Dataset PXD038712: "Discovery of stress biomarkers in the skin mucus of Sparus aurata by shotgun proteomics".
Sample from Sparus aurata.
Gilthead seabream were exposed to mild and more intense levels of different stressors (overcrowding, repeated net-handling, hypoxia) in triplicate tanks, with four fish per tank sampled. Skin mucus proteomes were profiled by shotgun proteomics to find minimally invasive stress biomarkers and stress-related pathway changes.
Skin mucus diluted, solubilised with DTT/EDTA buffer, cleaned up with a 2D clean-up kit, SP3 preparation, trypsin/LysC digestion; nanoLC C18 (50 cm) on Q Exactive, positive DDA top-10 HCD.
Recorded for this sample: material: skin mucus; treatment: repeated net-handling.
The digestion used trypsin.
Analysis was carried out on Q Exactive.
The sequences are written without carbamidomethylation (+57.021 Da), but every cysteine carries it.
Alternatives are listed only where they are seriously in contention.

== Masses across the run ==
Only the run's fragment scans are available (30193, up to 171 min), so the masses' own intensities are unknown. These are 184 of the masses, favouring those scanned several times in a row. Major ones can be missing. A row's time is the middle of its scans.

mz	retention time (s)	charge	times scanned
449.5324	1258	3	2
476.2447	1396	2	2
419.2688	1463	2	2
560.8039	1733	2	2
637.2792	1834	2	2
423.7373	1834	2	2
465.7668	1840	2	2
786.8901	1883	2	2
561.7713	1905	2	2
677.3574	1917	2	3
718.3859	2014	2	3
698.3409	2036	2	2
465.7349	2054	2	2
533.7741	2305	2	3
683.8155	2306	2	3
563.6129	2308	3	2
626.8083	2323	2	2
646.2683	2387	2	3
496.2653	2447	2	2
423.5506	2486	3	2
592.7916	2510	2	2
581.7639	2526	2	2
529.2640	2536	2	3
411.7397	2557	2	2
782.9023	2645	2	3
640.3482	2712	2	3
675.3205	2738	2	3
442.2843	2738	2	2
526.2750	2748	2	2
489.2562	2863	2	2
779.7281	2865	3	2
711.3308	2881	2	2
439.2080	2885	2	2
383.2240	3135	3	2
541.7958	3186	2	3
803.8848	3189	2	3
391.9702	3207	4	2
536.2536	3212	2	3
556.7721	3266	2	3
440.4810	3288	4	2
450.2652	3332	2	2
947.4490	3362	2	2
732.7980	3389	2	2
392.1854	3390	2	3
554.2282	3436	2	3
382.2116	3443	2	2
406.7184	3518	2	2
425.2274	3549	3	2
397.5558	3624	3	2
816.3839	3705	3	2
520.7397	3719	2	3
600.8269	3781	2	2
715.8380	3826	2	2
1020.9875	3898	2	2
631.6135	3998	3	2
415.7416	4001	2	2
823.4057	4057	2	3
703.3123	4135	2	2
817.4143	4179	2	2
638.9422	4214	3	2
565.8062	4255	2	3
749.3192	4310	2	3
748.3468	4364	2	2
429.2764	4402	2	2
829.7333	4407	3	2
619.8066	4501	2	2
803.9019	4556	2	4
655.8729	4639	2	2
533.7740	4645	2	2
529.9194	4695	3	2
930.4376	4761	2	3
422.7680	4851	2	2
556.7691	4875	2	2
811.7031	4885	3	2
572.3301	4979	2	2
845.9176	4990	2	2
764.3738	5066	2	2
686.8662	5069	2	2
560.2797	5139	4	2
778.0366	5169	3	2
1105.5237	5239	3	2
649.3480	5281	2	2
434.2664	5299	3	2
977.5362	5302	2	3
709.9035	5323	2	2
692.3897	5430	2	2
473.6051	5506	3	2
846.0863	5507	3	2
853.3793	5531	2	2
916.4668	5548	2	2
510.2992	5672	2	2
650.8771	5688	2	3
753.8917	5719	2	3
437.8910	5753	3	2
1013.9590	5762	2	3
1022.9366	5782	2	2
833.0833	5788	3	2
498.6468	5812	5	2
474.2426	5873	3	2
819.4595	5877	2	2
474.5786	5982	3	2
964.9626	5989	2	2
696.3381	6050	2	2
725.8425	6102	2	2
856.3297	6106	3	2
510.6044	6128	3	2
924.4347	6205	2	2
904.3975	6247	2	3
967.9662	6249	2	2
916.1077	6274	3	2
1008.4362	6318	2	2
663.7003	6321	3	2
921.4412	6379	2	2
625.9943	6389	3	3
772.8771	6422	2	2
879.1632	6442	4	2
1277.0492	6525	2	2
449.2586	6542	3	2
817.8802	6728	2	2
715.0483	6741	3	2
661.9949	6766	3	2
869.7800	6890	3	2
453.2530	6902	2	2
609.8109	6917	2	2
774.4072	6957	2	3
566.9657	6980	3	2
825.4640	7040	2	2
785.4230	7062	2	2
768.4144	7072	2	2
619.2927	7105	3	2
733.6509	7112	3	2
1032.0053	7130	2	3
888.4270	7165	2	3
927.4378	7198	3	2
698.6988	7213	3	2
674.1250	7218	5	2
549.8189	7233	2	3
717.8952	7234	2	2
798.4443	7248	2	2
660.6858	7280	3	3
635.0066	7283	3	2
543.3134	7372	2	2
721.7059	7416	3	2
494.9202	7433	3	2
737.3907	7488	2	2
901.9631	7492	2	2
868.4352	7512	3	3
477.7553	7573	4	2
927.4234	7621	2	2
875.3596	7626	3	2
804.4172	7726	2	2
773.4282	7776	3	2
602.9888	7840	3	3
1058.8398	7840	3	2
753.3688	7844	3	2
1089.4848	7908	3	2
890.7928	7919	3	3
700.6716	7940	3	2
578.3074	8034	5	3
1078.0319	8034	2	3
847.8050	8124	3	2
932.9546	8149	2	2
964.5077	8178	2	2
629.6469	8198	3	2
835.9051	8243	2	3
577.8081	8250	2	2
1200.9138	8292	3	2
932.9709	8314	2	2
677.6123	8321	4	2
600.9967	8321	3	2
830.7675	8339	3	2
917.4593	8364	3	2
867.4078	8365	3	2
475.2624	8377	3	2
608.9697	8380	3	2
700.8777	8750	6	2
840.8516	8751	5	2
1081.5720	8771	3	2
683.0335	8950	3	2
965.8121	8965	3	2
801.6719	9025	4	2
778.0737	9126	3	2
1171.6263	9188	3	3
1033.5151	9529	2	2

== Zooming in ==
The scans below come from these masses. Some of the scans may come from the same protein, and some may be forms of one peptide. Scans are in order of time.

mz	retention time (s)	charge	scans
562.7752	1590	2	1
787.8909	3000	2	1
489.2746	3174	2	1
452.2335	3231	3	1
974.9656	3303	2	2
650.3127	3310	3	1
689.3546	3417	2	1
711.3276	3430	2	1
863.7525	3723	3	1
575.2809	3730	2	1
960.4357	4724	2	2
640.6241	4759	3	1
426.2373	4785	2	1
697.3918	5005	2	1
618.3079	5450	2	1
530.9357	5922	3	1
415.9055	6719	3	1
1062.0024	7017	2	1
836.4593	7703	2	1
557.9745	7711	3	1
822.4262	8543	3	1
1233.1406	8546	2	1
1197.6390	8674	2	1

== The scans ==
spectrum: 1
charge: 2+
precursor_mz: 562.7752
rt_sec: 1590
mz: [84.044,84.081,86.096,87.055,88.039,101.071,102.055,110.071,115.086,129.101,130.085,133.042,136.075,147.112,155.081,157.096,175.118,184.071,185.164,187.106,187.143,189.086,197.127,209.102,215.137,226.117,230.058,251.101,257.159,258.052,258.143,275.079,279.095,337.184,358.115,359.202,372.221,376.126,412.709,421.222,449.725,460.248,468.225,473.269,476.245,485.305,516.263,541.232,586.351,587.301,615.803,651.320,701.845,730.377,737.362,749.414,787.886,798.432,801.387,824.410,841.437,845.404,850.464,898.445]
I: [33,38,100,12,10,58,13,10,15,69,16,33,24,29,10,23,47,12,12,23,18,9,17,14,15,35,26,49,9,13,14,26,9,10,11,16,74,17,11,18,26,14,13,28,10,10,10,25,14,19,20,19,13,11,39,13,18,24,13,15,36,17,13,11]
Top hit: CNTYITPQK
Chance of being right: 99%
Annotation:
86.096 → imm. L/I
372.221 → y3
129.101 → y1-18
101.071 → imm. Q
84.081 → imm. K-17
84.044 → imm. Q-17
133.042 → a1
147.112 → y1
473.269 → y4
275.079 → b2
136.075 → imm. Y
376.126 → b3
130.085 → y1-17
258.143 → y2-17
586.351 → y5
749.414 → y6
258.052 → b2-17
850.464 → y7
87.055 → imm. N
358.115 → b3-18
257.159 → y2-18

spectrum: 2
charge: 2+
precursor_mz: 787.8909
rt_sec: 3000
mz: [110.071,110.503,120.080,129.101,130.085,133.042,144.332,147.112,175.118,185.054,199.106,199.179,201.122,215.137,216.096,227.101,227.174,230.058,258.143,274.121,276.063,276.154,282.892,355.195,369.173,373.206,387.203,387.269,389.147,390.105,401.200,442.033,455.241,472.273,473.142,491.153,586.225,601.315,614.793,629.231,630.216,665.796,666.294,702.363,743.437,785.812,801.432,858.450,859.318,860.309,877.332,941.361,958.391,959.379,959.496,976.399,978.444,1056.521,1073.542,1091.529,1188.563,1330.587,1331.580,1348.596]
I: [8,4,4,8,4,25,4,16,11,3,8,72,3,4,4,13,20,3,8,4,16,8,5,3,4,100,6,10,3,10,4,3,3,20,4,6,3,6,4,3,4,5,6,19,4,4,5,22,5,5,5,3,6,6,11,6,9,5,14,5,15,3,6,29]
Top hit: IICDNTGVTEVPEK
Chance of being right: 99%
Annotation:
373.206 → y3
199.179 → a2
1348.596 → y12
133.042 → imm. C(cam)
858.450 → y8
227.174 → b2
472.273 → y4
702.363 → y6
147.112 → y1
276.063 → internal-CD
1188.563 → y11
1073.542 → y10
227.101 → internal-PE
959.496 → y9
390.105 → internal-CDN
199.106 → internal-PE-28
276.154 → y2
129.101 → y1-18
258.143 → y2-18
666.294 → y12-17(2+)
601.315 → y5
491.153 → internal-CDNT
387.203 → b3
1331.580 → y12-17
1056.521 → y10-17
801.432 → y7
665.796 → y12-18(2+)
130.085 → y1-17
274.121 → internal-IC
216.096 → internal-NT
201.122 → internal-VT
355.195 → y3-18
1330.587 → y12-18
389.147 → internal-ICD

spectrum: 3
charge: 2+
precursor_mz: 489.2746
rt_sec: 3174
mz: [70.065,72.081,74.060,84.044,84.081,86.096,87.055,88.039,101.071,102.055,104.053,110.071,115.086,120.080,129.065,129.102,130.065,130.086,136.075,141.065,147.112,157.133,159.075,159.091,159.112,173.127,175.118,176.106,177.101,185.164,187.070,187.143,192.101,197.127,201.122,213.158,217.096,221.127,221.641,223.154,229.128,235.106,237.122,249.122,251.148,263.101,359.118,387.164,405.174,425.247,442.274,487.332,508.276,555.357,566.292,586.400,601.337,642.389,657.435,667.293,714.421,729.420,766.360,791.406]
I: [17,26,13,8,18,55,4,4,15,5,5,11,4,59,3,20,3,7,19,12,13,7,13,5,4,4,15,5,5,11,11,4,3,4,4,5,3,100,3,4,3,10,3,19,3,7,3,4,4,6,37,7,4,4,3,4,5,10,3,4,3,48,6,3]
Top hit: TFSSIPVAR
Chance of being right: 99%
Annotation:
221.127 → a2
120.080 → imm. F
86.096 → imm. L/I
729.420 → y7
442.274 → y4
72.081 → imm. V
249.122 → b2
70.065 → imm. P
175.118 → y1
74.060 → a1
642.389 → y6
235.106 → internal-FS
425.247 → y4-17
197.127 → internal-PV
201.122 → internal-SI
555.357 → y5
173.127 → internal-SI-28
405.174 → b4-18
221.641 → y4(2+)
217.096 → internal-FS-18
229.128 → y2-17

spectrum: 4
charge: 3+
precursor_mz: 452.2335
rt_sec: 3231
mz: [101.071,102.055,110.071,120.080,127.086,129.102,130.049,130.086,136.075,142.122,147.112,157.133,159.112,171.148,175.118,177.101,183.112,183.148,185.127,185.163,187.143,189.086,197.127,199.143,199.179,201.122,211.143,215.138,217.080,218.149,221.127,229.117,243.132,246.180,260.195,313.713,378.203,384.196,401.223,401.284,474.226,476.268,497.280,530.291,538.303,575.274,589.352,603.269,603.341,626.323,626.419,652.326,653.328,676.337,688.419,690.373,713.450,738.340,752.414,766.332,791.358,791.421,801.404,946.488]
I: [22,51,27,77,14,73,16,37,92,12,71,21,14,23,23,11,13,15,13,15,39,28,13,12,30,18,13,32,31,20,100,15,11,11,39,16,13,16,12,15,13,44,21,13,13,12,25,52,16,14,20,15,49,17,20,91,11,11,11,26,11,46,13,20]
Top hit: ERSTEYLSELK
Chance of being right: 99%
Annotation:
136.075 → imm. Y
129.102 → y1-18
147.112 → y1
603.269 → b5
102.055 → a1
476.268 → y4
260.195 → y2
130.086 → y1-17
766.332 → b6
589.352 → y5
474.226 → b4
575.274 → a5
738.340 → a6
752.414 → y6

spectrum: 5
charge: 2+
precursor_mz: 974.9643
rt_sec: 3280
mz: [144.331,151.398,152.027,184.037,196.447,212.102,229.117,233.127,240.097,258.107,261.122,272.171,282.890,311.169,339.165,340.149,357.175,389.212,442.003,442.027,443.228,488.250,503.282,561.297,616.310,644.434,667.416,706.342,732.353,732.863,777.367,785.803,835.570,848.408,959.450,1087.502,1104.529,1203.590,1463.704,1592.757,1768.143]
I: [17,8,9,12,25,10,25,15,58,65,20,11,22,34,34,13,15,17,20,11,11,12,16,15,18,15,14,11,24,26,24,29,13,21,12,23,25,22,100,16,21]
Top hit: EQVEPYVQQASETANQK
Chance of being right: 99%
Annotation:
1463.704 → y13
258.107 → b2
240.097 → b2-18
339.165 → b3-18
229.117 → internal-VE
1104.529 → y10
732.353 → y13(2+)
777.367 → y7
1087.502 → y10-17
1203.590 → y11
848.408 → y8
261.122 → internal-PY
616.310 → internal-PYVQQ
389.212 → y3
1592.757 → y14
233.127 → internal-PY-28
357.175 → b3
561.297 → y5
340.149 → b3-17
488.250 → internal-PYVQ
443.228 → y4-17

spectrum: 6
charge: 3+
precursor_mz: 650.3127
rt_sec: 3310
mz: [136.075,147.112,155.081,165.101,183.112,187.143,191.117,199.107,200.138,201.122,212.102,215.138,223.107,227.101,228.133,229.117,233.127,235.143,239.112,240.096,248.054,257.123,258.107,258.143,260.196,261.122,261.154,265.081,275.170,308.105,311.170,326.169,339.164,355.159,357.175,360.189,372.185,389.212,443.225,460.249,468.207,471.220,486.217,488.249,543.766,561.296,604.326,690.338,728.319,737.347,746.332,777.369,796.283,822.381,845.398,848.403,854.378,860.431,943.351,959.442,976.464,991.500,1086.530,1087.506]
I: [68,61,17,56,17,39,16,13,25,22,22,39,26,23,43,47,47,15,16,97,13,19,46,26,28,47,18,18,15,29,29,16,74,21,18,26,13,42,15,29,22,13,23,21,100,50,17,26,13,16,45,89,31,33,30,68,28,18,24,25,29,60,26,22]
Same neutral mass as scan 5, in a different charge state. Recurring here: that scan's b2, b3, y3, y5, y7 and y8.
Top hit: EQVEPYVQQASETANQK
Chance of being right: 99%
Annotation:
240.096 → b2-18
777.369 → y7
339.164 → b3-18
848.403 → y8
136.075 → imm. Y
147.112 → y1
561.296 → y5
233.127 → internal-PY-28
261.122 → internal-PY
229.117 → internal-VE
258.107 → b2
746.332 → b6
228.133 → internal-QV
389.212 → y3
845.398 → b7
460.249 → y4
976.464 → y9
258.143 → y2-17
360.189 → internal-PYV
690.338 → y6
200.138 → internal-QV-28
959.442 → y9-17
486.217 → b4
227.101 → internal-EP
468.207 → b4-18
201.122 → internal-VE-28
488.249 → internal-PYVQ
257.123 → internal-QQ
357.175 → b3
326.169 → internal-VEP
443.225 → y4-17
275.170 → y2
372.185 → y3-17
199.107 → internal-EP-28
728.319 → b6-18

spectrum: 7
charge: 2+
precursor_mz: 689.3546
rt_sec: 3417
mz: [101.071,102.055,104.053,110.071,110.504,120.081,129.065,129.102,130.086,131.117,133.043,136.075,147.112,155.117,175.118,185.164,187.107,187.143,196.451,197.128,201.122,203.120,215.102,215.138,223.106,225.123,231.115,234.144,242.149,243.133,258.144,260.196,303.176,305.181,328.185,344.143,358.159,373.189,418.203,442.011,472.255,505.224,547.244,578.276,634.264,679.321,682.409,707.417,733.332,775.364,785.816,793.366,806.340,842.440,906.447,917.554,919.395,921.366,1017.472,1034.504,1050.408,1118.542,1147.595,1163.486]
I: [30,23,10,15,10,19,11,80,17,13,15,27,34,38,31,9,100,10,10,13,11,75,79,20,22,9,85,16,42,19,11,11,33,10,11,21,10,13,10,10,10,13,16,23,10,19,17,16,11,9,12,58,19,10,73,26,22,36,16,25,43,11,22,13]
Top hit: VMLQINTSGEASK
Chance of being right: 99%
Annotation:
231.115 → b2
129.102 → y1-18
203.120 → a2
906.447 → y9
793.366 → y8
147.112 → y1
101.071 → imm. Q
1034.504 → y10
578.276 → y6
102.055 → imm. E
1147.595 → y11
679.321 → y7
130.086 → y1-17
1017.472 → y10-17
234.144 → y2
373.189 → internal-MLQ
472.255 → b4
305.181 → y3
104.053 → imm. M
Probable co-eluting peptide: DVEIGEVEGDEGK, 2+, precursor 688.32. Ions: b2 215.102, b3 344.143, y5 505.224, y6 634.264, y7 733.332, y9 919.395

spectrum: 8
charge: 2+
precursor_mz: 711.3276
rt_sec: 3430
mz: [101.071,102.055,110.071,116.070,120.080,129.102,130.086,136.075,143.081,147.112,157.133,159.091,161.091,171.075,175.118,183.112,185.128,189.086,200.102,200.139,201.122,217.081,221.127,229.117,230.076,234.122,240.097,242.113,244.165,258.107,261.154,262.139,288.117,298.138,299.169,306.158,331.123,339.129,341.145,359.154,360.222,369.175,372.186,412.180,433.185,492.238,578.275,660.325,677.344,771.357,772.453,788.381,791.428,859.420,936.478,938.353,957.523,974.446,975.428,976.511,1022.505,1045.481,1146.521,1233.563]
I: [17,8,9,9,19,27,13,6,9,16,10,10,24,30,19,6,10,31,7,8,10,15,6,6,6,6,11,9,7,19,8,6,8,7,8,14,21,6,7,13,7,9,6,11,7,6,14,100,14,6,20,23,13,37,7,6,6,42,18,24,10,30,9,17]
Top hit: TSSTADAQPAWMR
Chance of being right: 99%
Annotation:
660.325 → y5
974.446 → y8
859.420 → y7
189.086 → b2
171.075 → b2-18
1045.481 → y9
161.091 → a2
788.381 → y6
258.107 → b3-18
175.118 → y1
101.071 → imm. Q
1233.563 → y11
306.158 → y2
359.154 → b4-18
412.180 → internal-DAQP
159.091 → imm. W
1146.521 → y10
288.117 → internal-TAD
200.102 → internal-AQ
771.357 → y6-17
492.238 → y3

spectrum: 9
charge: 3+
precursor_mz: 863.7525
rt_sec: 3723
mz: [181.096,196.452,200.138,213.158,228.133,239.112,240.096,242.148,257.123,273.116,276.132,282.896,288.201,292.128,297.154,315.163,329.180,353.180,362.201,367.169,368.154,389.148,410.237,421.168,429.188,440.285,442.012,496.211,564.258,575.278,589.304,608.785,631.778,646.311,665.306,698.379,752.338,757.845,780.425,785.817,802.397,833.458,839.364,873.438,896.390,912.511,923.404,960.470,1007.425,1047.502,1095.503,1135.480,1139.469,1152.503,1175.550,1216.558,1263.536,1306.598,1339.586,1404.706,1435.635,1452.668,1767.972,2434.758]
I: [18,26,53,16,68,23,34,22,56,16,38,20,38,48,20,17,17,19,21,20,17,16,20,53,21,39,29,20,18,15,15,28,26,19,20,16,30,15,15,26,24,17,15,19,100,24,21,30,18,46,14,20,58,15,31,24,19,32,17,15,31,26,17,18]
Top hit: NLSLQQLQQQQQQQGSSTSDSQK
Chance of being right: 90%
Annotation:
896.390 → y9
228.133 → b2
200.138 → a2
752.338 → y7
631.778 → y12-18(2+)
362.201 → y3
410.237 → b4-18
1135.480 → y11-17
665.306 → y6
297.154 → b3-18
1263.536 → y12-17
564.258 → y5
1007.425 → y10-17
368.154 → y7-17(2+)
315.163 → b3
329.180 → internal-SLQ
273.116 → internal-QGS
780.425 → b7-17
1152.503 → y11
839.364 → y8
Probable co-eluting peptide: YQEMQSSAGVAGDDLR, 2+, precursor 863.89. Ions: y2 288.201, b2 292.128, b3 421.168, y5 575.278, y6 646.311, y8 802.397, y9 873.438, y10 960.470, y11 1047.502, y12 1175.550, y13 1306.598, y14 1435.635

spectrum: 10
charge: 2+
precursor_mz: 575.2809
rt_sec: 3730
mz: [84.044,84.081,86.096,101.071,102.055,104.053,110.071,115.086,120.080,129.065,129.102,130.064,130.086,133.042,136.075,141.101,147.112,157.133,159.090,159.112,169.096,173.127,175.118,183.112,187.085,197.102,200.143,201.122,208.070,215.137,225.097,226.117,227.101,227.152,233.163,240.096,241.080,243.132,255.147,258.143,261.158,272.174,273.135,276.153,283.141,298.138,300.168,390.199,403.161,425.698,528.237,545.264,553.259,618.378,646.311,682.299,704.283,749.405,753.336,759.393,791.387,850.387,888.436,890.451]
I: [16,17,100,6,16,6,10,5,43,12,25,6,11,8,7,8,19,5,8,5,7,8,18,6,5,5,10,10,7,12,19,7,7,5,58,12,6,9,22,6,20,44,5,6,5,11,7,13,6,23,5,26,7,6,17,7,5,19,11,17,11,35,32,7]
Top hit: WLPAEYQDK
Chance of being right: 99%
Annotation:
86.096 → imm. L/I
272.174 → a2
850.387 → y7
129.102 → y1-18
425.698 → y7(2+)
147.112 → y1
84.081 → imm. K-17
102.055 → imm. E
84.044 → imm. E-18
390.199 → y3
753.336 → y6
130.086 → y1-17
298.138 → internal-PAE
159.090 → imm. W
136.075 → imm. Y
553.259 → y4
300.168 → b2
682.299 → y5
101.071 → imm. Q
704.283 → internal-PAEYQD

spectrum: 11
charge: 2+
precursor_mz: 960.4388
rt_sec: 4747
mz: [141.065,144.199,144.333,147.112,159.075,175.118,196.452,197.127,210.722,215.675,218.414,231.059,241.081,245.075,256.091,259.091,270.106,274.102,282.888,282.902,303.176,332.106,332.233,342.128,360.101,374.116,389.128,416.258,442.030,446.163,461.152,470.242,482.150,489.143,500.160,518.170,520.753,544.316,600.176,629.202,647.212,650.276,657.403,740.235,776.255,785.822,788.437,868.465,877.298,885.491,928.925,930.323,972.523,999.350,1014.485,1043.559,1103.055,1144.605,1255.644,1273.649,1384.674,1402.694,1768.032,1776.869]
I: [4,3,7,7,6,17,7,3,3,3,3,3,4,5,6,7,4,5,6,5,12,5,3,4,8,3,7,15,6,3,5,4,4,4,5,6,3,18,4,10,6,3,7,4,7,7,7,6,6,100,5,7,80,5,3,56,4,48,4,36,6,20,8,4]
Top hit: GTDDEEETASPMLQIQR
Chance of being right: 99%
Annotation:
885.491 → y7
972.523 → y8
1043.559 → y9
1144.605 → y10
1273.649 → y11
1402.694 → y12
544.316 → y4
175.118 → y1
416.258 → y3
303.176 → y2
629.202 → b6-18
360.101 → internal-DDE
389.128 → b4
259.091 → internal-EE
657.403 → y5
930.323 → b9-18
776.255 → b7
788.437 → y6
1384.674 → y12-18
159.075 → b2
647.212 → b6
868.465 → y7-17
877.298 → b8
518.170 → b5
256.091 → b3-18
245.075 → internal-DE
332.106 → internal-TDD
461.152 → internal-TDDE
500.160 → b5-18
274.102 → b3
1255.644 → y11-18
141.065 → b2-18
470.242 → internal-PMLQ
489.143 → internal-DDEE
241.081 → internal-EE-18
231.059 → internal-DD
374.116 → internal-DEE

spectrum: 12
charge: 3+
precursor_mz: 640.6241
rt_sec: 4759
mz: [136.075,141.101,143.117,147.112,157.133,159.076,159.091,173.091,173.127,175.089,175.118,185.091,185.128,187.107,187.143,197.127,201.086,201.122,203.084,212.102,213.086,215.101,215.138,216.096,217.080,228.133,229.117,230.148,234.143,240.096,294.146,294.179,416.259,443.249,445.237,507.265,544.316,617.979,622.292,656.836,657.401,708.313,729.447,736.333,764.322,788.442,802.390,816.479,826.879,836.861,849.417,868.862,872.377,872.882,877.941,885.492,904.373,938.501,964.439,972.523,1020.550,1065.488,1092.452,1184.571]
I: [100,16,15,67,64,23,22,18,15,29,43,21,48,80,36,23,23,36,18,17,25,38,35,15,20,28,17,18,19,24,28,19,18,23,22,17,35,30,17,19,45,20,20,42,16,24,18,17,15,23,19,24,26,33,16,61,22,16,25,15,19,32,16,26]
Same neutral mass as scan 11, at another charge and at about the same time. The peaks in common include scan 11's b2, y1, y3, y4, y5, y6, y7 and y8.
Top hit: GTDDEEETASPMLQIQR
Chance of being right: 99%
Annotation:
885.492 → y7
657.401 → y5
175.118 → y1
544.316 → y4
872.882 → y15-17(2+)
788.442 → y6
159.076 → b2
443.249 → y7(2+)
416.259 → y3
972.523 → y8

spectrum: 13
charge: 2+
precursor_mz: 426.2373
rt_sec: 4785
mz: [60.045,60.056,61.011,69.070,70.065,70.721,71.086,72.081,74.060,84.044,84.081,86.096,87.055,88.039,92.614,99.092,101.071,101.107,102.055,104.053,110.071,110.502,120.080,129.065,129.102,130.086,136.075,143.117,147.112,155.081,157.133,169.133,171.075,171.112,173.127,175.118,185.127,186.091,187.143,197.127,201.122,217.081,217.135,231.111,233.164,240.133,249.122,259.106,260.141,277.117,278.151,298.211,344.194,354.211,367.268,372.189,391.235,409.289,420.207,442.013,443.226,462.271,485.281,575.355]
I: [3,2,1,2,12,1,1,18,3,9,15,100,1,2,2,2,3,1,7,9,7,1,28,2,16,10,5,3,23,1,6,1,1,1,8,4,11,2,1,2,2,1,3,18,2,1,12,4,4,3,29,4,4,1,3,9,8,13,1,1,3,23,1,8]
Top hit: EFLALMK
Chance of being right: 65%
Competing matches: EFIAIMK, 30%
I/L variants: identical fragment masses.
Annotation for the leading candidate:
86.096 → imm. L/I
278.151 → y2
120.080 → imm. F
462.271 → y4
147.112 → y1
129.102 → y1-18
84.081 → imm. K-17
249.122 → a2
185.127 → internal-LA
130.086 → y1-17
84.044 → imm. E-18
372.189 → b3-18
104.053 → imm. M
391.235 → y3
575.355 → y5
102.055 → a1
157.133 → internal-LA-28
298.211 → internal-LAL
259.106 → b2-18
260.141 → y2-18
277.117 → b2
443.226 → b4-18
101.107 → imm. K

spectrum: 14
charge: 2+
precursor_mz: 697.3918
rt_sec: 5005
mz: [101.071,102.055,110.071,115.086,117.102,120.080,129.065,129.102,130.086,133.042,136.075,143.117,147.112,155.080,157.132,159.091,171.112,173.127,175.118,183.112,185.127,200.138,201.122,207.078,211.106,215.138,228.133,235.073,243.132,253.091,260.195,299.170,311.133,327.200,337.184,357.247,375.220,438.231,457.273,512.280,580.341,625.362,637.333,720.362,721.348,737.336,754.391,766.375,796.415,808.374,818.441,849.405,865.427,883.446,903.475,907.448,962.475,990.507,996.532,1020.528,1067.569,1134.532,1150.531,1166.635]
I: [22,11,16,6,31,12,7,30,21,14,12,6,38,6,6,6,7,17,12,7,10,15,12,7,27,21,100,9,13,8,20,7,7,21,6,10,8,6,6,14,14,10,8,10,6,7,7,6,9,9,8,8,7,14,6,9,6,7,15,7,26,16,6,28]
Top hit: VQVALEELHDLK
Chance of being right: 90%
Annotation:
228.133 → b2
147.112 → y1
129.102 → y1-18
1166.635 → y10
211.106 → b2-17
1067.569 → y9
101.071 → imm. Q
130.086 → y1-17
215.138 → internal-LE-28
327.200 → b3
260.195 → y2
110.071 → imm. H
200.138 → a2
996.532 → y8
512.280 → y4
883.446 → y7
243.132 → internal-LE
102.055 → imm. E
625.362 → y5
185.127 → internal-AL
253.091 → internal-HD
375.220 → y3
171.112 → internal-VA
299.170 → internal-QVA
157.132 → internal-AL-28
143.117 → internal-VA-28

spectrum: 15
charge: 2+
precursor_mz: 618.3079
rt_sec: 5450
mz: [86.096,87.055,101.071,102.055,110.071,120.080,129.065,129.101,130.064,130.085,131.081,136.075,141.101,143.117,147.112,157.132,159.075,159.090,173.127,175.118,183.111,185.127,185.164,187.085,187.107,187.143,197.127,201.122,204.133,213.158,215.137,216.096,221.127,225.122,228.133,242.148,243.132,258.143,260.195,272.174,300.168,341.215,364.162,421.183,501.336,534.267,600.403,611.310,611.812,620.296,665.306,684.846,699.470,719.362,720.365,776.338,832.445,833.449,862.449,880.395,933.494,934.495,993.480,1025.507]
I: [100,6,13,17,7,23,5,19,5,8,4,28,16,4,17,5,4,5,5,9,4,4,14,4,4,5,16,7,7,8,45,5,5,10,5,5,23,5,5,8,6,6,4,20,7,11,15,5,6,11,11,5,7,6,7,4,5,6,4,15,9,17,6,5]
Top hit: ELLSQMIGCGK
Chance of being right: 99%
Annotation:
86.096 → imm. L/I
215.137 → a2
243.132 → b2
421.183 → y4
129.101 → y1-18
102.055 → a1
147.112 → y1
880.395 → y8
101.071 → imm. Q
534.267 → y5
665.306 → y6
225.122 → b2-18
130.085 → y1-17
201.122 → internal-LS
204.133 → y2
993.480 → y9
173.127 → internal-LS-28
216.096 → internal-SQ
364.162 → y3
183.111 → internal-LS-18
187.107 → y2-17
776.338 → y7-17
Probable co-eluting peptide: LWTLVSEQTR, 2+, precursor 616.84. Ions: y1 175.118, b2 300.168, y5 620.296, y6 719.362, y7 832.445, y8 933.494

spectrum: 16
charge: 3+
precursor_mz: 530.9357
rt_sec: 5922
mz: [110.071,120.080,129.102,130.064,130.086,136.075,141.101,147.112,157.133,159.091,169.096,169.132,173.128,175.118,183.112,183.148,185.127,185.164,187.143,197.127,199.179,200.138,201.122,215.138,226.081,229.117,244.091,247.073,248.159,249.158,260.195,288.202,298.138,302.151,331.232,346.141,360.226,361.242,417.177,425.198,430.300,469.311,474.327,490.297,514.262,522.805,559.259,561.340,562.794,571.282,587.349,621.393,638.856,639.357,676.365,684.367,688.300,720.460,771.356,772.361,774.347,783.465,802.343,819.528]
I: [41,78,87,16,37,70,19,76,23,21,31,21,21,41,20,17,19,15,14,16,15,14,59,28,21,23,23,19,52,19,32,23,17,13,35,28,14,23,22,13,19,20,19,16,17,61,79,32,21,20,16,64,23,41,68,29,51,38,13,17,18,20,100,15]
Top hit: RWTDENIDMVALK
Chance of being right: 99%
Annotation:
802.343 → b6
129.102 → y1-18
559.259 → b4
147.112 → y1
676.365 → y6
688.300 → b5
130.086 → y1-17
331.232 → y3
260.195 → y2
561.340 → y5
346.141 → internal-DMV
417.177 → internal-DMVA
159.091 → imm. W
430.300 → y4
774.347 → a6
302.151 → internal-MVA

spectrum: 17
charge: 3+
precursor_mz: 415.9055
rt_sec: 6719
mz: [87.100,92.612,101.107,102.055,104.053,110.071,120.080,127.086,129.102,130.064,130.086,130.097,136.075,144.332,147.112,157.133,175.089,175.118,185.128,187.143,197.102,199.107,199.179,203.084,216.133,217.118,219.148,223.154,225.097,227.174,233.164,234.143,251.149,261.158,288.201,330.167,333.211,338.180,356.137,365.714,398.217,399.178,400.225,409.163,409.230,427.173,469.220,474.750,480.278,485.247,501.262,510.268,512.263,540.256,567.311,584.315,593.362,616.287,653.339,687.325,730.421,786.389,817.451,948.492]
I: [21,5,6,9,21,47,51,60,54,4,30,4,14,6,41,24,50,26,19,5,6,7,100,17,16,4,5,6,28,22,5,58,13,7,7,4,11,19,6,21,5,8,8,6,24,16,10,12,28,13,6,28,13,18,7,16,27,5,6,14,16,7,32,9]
Top hit: LLAMSHIFVSK
Chance of being right: 99%
Annotation:
199.179 → a2
234.143 → y2
129.102 → y1-18
120.080 → imm. F
175.089 → internal-AM-28
110.071 → imm. H
147.112 → y1
817.451 → y7
130.086 → y1-17
510.268 → y9(2+)
225.097 → internal-SH
480.278 → y4
593.362 → y5
157.133 → internal-LA-28
409.230 → y7(2+)
227.174 → b2
104.053 → imm. M
365.714 → y6(2+)
338.180 → internal-SHI
185.128 → internal-LA
203.084 → internal-AM
730.421 → y6
216.133 → y2-18
427.173 → internal-AMSH
251.149 → internal-HI
485.247 → internal-SHIF
474.750 → y8(2+)
333.211 → y3
469.220 → internal-MSHI
948.492 → y8
400.225 → y7-18(2+)
261.158 → internal-IF
653.339 → b6
197.102 → internal-SH-28
356.137 → internal-MSH
223.154 → internal-HI-28
501.262 → y9-18(2+)
101.107 → imm. K
398.217 → internal-HIF
233.164 → internal-IF-28
217.118 → y2-17

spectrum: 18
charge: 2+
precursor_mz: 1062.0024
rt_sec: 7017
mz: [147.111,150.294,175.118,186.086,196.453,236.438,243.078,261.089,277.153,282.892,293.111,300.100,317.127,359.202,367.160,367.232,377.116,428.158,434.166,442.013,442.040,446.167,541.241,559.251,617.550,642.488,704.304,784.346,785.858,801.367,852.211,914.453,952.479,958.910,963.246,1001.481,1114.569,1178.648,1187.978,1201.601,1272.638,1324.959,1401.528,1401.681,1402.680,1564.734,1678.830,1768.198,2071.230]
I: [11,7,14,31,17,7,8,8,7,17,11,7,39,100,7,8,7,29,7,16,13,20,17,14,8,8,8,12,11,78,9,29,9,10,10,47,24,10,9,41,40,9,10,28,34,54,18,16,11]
Top hit: EMGQIYEASLSLPETDPSR
Chance of being right: 99%
Annotation:
359.202 → y3
801.367 → y7
1564.734 → y14
1001.481 → y9
1201.601 → y11
1272.638 → y12
317.127 → internal-MGQ
1402.680 → y13 M+1
186.086 → internal-GQ
914.453 → y8
428.158 → b4-18
1401.681 → y13
1114.569 → y10
446.167 → b4
541.241 → b5-18
559.251 → b5
175.118 → y1
784.346 → y7-17
293.111 → internal-YE
261.089 → b2
704.304 → b6-18
243.078 → b2-18
300.100 → b3-18
277.153 → internal-IY

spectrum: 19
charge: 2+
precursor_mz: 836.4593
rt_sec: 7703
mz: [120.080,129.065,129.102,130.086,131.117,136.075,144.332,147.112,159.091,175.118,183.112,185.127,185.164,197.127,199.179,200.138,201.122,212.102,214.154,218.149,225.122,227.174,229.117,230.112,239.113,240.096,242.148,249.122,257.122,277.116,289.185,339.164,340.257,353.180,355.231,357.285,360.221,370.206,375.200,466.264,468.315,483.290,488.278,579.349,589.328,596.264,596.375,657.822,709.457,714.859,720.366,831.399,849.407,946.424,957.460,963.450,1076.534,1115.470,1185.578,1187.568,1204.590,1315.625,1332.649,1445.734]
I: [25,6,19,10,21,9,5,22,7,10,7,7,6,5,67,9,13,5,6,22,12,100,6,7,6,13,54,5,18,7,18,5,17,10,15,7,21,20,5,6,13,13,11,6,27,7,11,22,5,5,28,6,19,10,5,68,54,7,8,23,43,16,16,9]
Top hit: LLLQQLNEMTQAAAK
Chance of being right: 99%
Annotation:
227.174 → b2
963.450 → y9
199.179 → a2
1076.534 → y10
242.148 → internal-LQ
1204.590 → y11
720.366 → y7
589.328 → y6
1187.568 → y11-17
147.112 → y1
218.149 → y2
657.822 → y12-18(2+)
360.221 → y4
370.206 → internal-LQQ
849.407 → y8
129.102 → y1-18
257.122 → internal-QQ
289.185 → y3
340.257 → b3
1315.625 → y12-17
1332.649 → y12
355.231 → internal-LLQ
483.290 → internal-LLQQ
201.122 → y2-17
468.315 → b4
488.278 → y5
596.375 → b5
130.086 → y1-17
946.424 → y9-17
200.138 → y2-18
1445.734 → y13
230.112 → internal-TQ
214.154 → internal-LQ-28
579.349 → b5-17
831.399 → y8-18
714.859 → y13-17(2+)
212.102 → internal-TQ-18
709.457 → b6

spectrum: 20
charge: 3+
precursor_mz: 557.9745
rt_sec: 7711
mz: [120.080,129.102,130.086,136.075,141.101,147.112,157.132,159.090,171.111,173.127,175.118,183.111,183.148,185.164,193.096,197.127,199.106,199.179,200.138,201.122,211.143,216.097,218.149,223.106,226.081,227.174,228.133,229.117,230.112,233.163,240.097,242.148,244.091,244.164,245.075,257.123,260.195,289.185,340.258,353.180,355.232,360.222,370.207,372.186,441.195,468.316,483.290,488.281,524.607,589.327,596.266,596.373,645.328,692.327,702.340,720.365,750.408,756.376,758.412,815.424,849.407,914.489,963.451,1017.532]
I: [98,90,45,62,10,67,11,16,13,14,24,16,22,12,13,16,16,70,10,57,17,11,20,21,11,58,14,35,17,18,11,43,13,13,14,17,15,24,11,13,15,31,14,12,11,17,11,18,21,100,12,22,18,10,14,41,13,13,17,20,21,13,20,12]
The same neutral mass as scan 19, in a different charge state and at about the same time. Shared peaks include that scan's y2, y3, y4, y5, y6, y7, y8 and y9.
Top hit: LLLQQLNEMTQAAAK
Chance of being right: 99%
Annotation:
589.327 → y6
129.102 → y1-18
199.179 → a2
147.112 → y1
227.174 → b2
201.122 → y2-17
130.086 → y1-17
720.365 → y7
360.222 → y4
289.185 → y3
596.373 → b5
849.407 → y8
963.451 → y9
218.149 → y2
488.281 → y5
468.316 → b4
355.232 → internal-LLQ
370.207 → internal-LQQ
372.186 → internal-TQAA
340.258 → b3
483.290 → internal-LLQQ
200.138 → y2-18

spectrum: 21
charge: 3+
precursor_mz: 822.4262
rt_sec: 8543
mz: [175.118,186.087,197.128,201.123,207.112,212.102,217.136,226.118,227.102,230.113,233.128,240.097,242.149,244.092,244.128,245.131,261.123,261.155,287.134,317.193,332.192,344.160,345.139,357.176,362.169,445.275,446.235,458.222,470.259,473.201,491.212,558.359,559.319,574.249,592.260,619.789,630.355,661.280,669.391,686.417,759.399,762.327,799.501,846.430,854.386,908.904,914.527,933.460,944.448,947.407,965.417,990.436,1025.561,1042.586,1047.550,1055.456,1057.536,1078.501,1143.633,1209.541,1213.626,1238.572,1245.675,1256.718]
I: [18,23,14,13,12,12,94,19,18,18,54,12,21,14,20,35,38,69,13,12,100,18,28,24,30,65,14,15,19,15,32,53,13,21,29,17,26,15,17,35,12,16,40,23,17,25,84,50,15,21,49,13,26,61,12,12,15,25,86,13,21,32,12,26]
Top hit: LMPYTETSTGQLTQDLQLLANK
Chance of being right: 99%
Annotation:
332.192 → y3
217.136 → a2
1143.633 → y10
914.527 → y8
261.155 → y2
445.275 → y4
1042.586 → y9
233.128 → internal-PY-28
558.359 → y5
799.501 → y7
261.123 → internal-PY
686.417 → y6
245.131 → b2
491.212 → internal-PYTE
362.169 → internal-PYT
592.260 → internal-PYTET
345.139 → internal-TQD
1025.561 → y9-17
1256.718 → y11
357.176 → internal-QDL
186.087 → internal-GQ
242.149 → internal-QL
244.128 → y2-17
470.259 → internal-DLQL
230.113 → internal-TQ
344.160 → internal-PYT-18
669.391 → y6-17
458.222 → internal-LTQD
244.092 → internal-QD
1209.541 → b11
287.134 → internal-TGQ
212.102 → internal-TQ-18
Probable co-eluting peptide: AKVDEFPLCGHMVSDEYEQLSSEALEAAR, 4+, precursor 821.13. Ions: y1 175.118, y3 317.193, y4 446.235, y5 559.319, y6 630.355, y7 759.399, y8 846.430, y9 933.460

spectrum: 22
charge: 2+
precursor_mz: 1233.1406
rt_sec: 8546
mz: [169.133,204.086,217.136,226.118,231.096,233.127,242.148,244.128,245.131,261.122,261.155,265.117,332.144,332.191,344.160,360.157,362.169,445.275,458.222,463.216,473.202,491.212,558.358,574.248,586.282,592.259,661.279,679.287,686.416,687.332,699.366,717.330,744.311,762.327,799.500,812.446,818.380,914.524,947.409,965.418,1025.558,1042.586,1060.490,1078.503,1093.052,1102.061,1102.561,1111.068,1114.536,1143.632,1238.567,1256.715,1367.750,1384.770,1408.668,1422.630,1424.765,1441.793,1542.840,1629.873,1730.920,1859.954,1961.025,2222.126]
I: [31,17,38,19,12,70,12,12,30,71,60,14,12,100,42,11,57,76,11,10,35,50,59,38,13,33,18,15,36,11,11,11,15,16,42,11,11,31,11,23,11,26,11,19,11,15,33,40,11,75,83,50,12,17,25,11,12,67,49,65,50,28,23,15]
Same neutral mass as scan 21, in a different charge state and at about the same time. Shared peaks include scan 21's y4, y5, y6, y7, y8, y9, y10 and y11.
Top hit: LMPYTETSTGQLTQDLQLLANK
Chance of being right: 90%
Annotation:
332.191 → y3
445.275 → y4
1143.632 → y10
261.122 → internal-PY
233.127 → internal-PY-28
1441.793 → y13
1629.873 → y15
261.155 → y2
558.358 → y5
362.169 → internal-PYT
1256.715 → y11
1730.920 → y16
491.212 → internal-PYTE
1542.840 → y14
344.160 → internal-PYT-18
799.500 → y7
1111.068 → y20(2+)
217.136 → a2
686.416 → y6
1102.561 → y20-17(2+)
592.259 → internal-PYTET
914.524 → y8
245.131 → b2
1859.954 → y17
1042.586 → y9
1961.025 → y18
1384.770 → y12
679.287 → internal-PYTETS
1102.061 → y20-18(2+)
265.117 → internal-YT
1367.750 → y12-17
332.144 → internal-TET
242.148 → internal-QL
1424.765 → y13-17
231.096 → internal-TE
244.128 → y2-17
458.222 → internal-LTQD
717.330 → b6-18
1025.558 → y9-17

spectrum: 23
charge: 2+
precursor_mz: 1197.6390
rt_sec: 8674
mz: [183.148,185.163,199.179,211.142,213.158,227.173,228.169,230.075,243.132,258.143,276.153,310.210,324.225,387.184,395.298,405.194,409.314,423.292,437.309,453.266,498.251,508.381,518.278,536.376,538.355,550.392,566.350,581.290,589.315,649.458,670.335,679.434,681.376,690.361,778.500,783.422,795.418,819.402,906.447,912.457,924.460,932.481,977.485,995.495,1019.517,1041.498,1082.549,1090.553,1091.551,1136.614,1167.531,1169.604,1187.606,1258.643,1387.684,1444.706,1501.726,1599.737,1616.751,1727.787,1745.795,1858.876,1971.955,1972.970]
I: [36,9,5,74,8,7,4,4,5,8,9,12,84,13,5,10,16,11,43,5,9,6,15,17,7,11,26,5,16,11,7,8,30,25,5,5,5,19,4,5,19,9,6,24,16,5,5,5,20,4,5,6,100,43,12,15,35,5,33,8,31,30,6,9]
Top hit: LVPLLLEDGGEAPASLETALEEK
Chance of being right: 99%
Annotation:
1187.606 → y11
324.225 → internal-PLL
211.142 → internal-PL
437.309 → internal-PLLL
1258.643 → y12
183.148 → internal-PL-28
1501.726 → y15
1616.751 → y16
1745.795 → y17
1858.876 → y18
681.376 → internal-PLLLED
566.350 → internal-PLLLE
690.361 → y6
1091.551 → y21(2+)
819.402 → y7
536.376 → b5
589.315 → y5
1019.517 → y9
518.278 → y4
1444.706 → y14
387.184 → y3-18
1387.684 → y13
310.210 → b3
423.292 → b4
649.458 → b6
405.194 → y3
276.153 → y2
932.481 → y8
185.163 → a2
498.251 → internal-PASLE
1972.970 → y19 M+1
213.158 → b2
258.143 → y2-18
1727.787 → y17-18
227.173 → internal-LL
1971.955 → y19
1169.604 → y11-18
977.485 → y19-18(2+)
508.381 → a5
1082.549 → y21-18(2+)
199.179 → internal-LL-28
243.132 → internal-LE
1090.553 → y10
395.298 → a4
778.500 → b7
1599.737 → y16-17
1136.614 → b11
230.075 → internal-DGG

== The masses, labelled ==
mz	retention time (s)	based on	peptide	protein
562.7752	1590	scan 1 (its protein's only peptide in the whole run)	CNTYITPQK	Olfactomedin-4-like (A0A671WHA5) (rests on one peptide)
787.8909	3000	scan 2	IICDNTGVTEVPEK	Eosinophil peroxidase-like (A0A671V1D3)
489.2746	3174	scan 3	TFSSIPVAR	DYNC1H1
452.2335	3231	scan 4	ERSTEYLSELK	apoeb
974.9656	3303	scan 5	EQVEPYVQQASETANQK	apoeb
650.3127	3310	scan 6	EQVEPYVQQASETANQK	apoeb
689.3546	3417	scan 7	VMLQINTSGEASK	PLPBP
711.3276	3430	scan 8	TSSTADAQPAWMR	DYNC1H1
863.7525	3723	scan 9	NLSLQQLQQQQQQQGSSTSDSQK	USP47
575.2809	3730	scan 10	WLPAEYQDK	Eosinophil peroxidase-like (A0A671V1D3)
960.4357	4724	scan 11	GTDDEEETASPMLQIQR	DYNC1H1
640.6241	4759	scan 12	GTDDEEETASPMLQIQR	DYNC1H1
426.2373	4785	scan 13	EFLALMK (I or L uncertain)	DYNC1H1
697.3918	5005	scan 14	VQVALEELHDLK	DYNC1H1
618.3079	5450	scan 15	ELLSQMIGCGK	Si:dkey-85k7.12 (A0A671UPQ6)
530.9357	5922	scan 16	RWTDENIDMVALK	DYNC1H1
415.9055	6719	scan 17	LLAMSHIFVSK	DYNC1H1
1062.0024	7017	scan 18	EMGQIYEASLSLPETDPSR	Si:dkey-85k7.12 (A0A671UPQ6)
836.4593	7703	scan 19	LLLQQLNEMTQAAAK	Si:dkey-85k7.12 (A0A671UPQ6)
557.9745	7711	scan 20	LLLQQLNEMTQAAAK	Si:dkey-85k7.12 (A0A671UPQ6)
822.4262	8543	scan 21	LMPYTETSTGQLTQDLQLLANK	apoeb
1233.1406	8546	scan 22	LMPYTETSTGQLTQDLQLLANK	apoeb
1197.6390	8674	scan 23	LVPLLLEDGGEAPASLETALEEK	DYNC1H1

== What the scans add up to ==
- Scans 2 and 10: 2 peptides of Eosinophil peroxidase-like (LOC115581872, A0A671V1D3). These scans cover residues 209-217 and 726-739 of its 905 residues.
- Scans 3, 8, 11, 12, 13, 14, 16, 17 and 23: 8 peptides of Cytoplasmic dynein 1 heavy chain 1 (DYNC1H1, A0A671V6I0). These scans cover residues 35-57, 1317-1328, 1572-1578, 2397-2413, 2840-2852, 3997-4007, 4156-4164 and 4361-4373 of its 4640 residues.
- Scans 4, 5, 6, 21 and 22: 3 peptides of Apolipoprotein Eb (apoeb, A0A2R2UKZ3). These scans cover residues 87-108, 118-128 and 184-200 of its 276 residues.
- Scans 15, 18, 19 and 20: 3 peptides of Si:dkey-85k7.12 (A0A671UPQ6). These scans cover residues 473-491, 693-707 and 1315-1325 of its 1461 residues.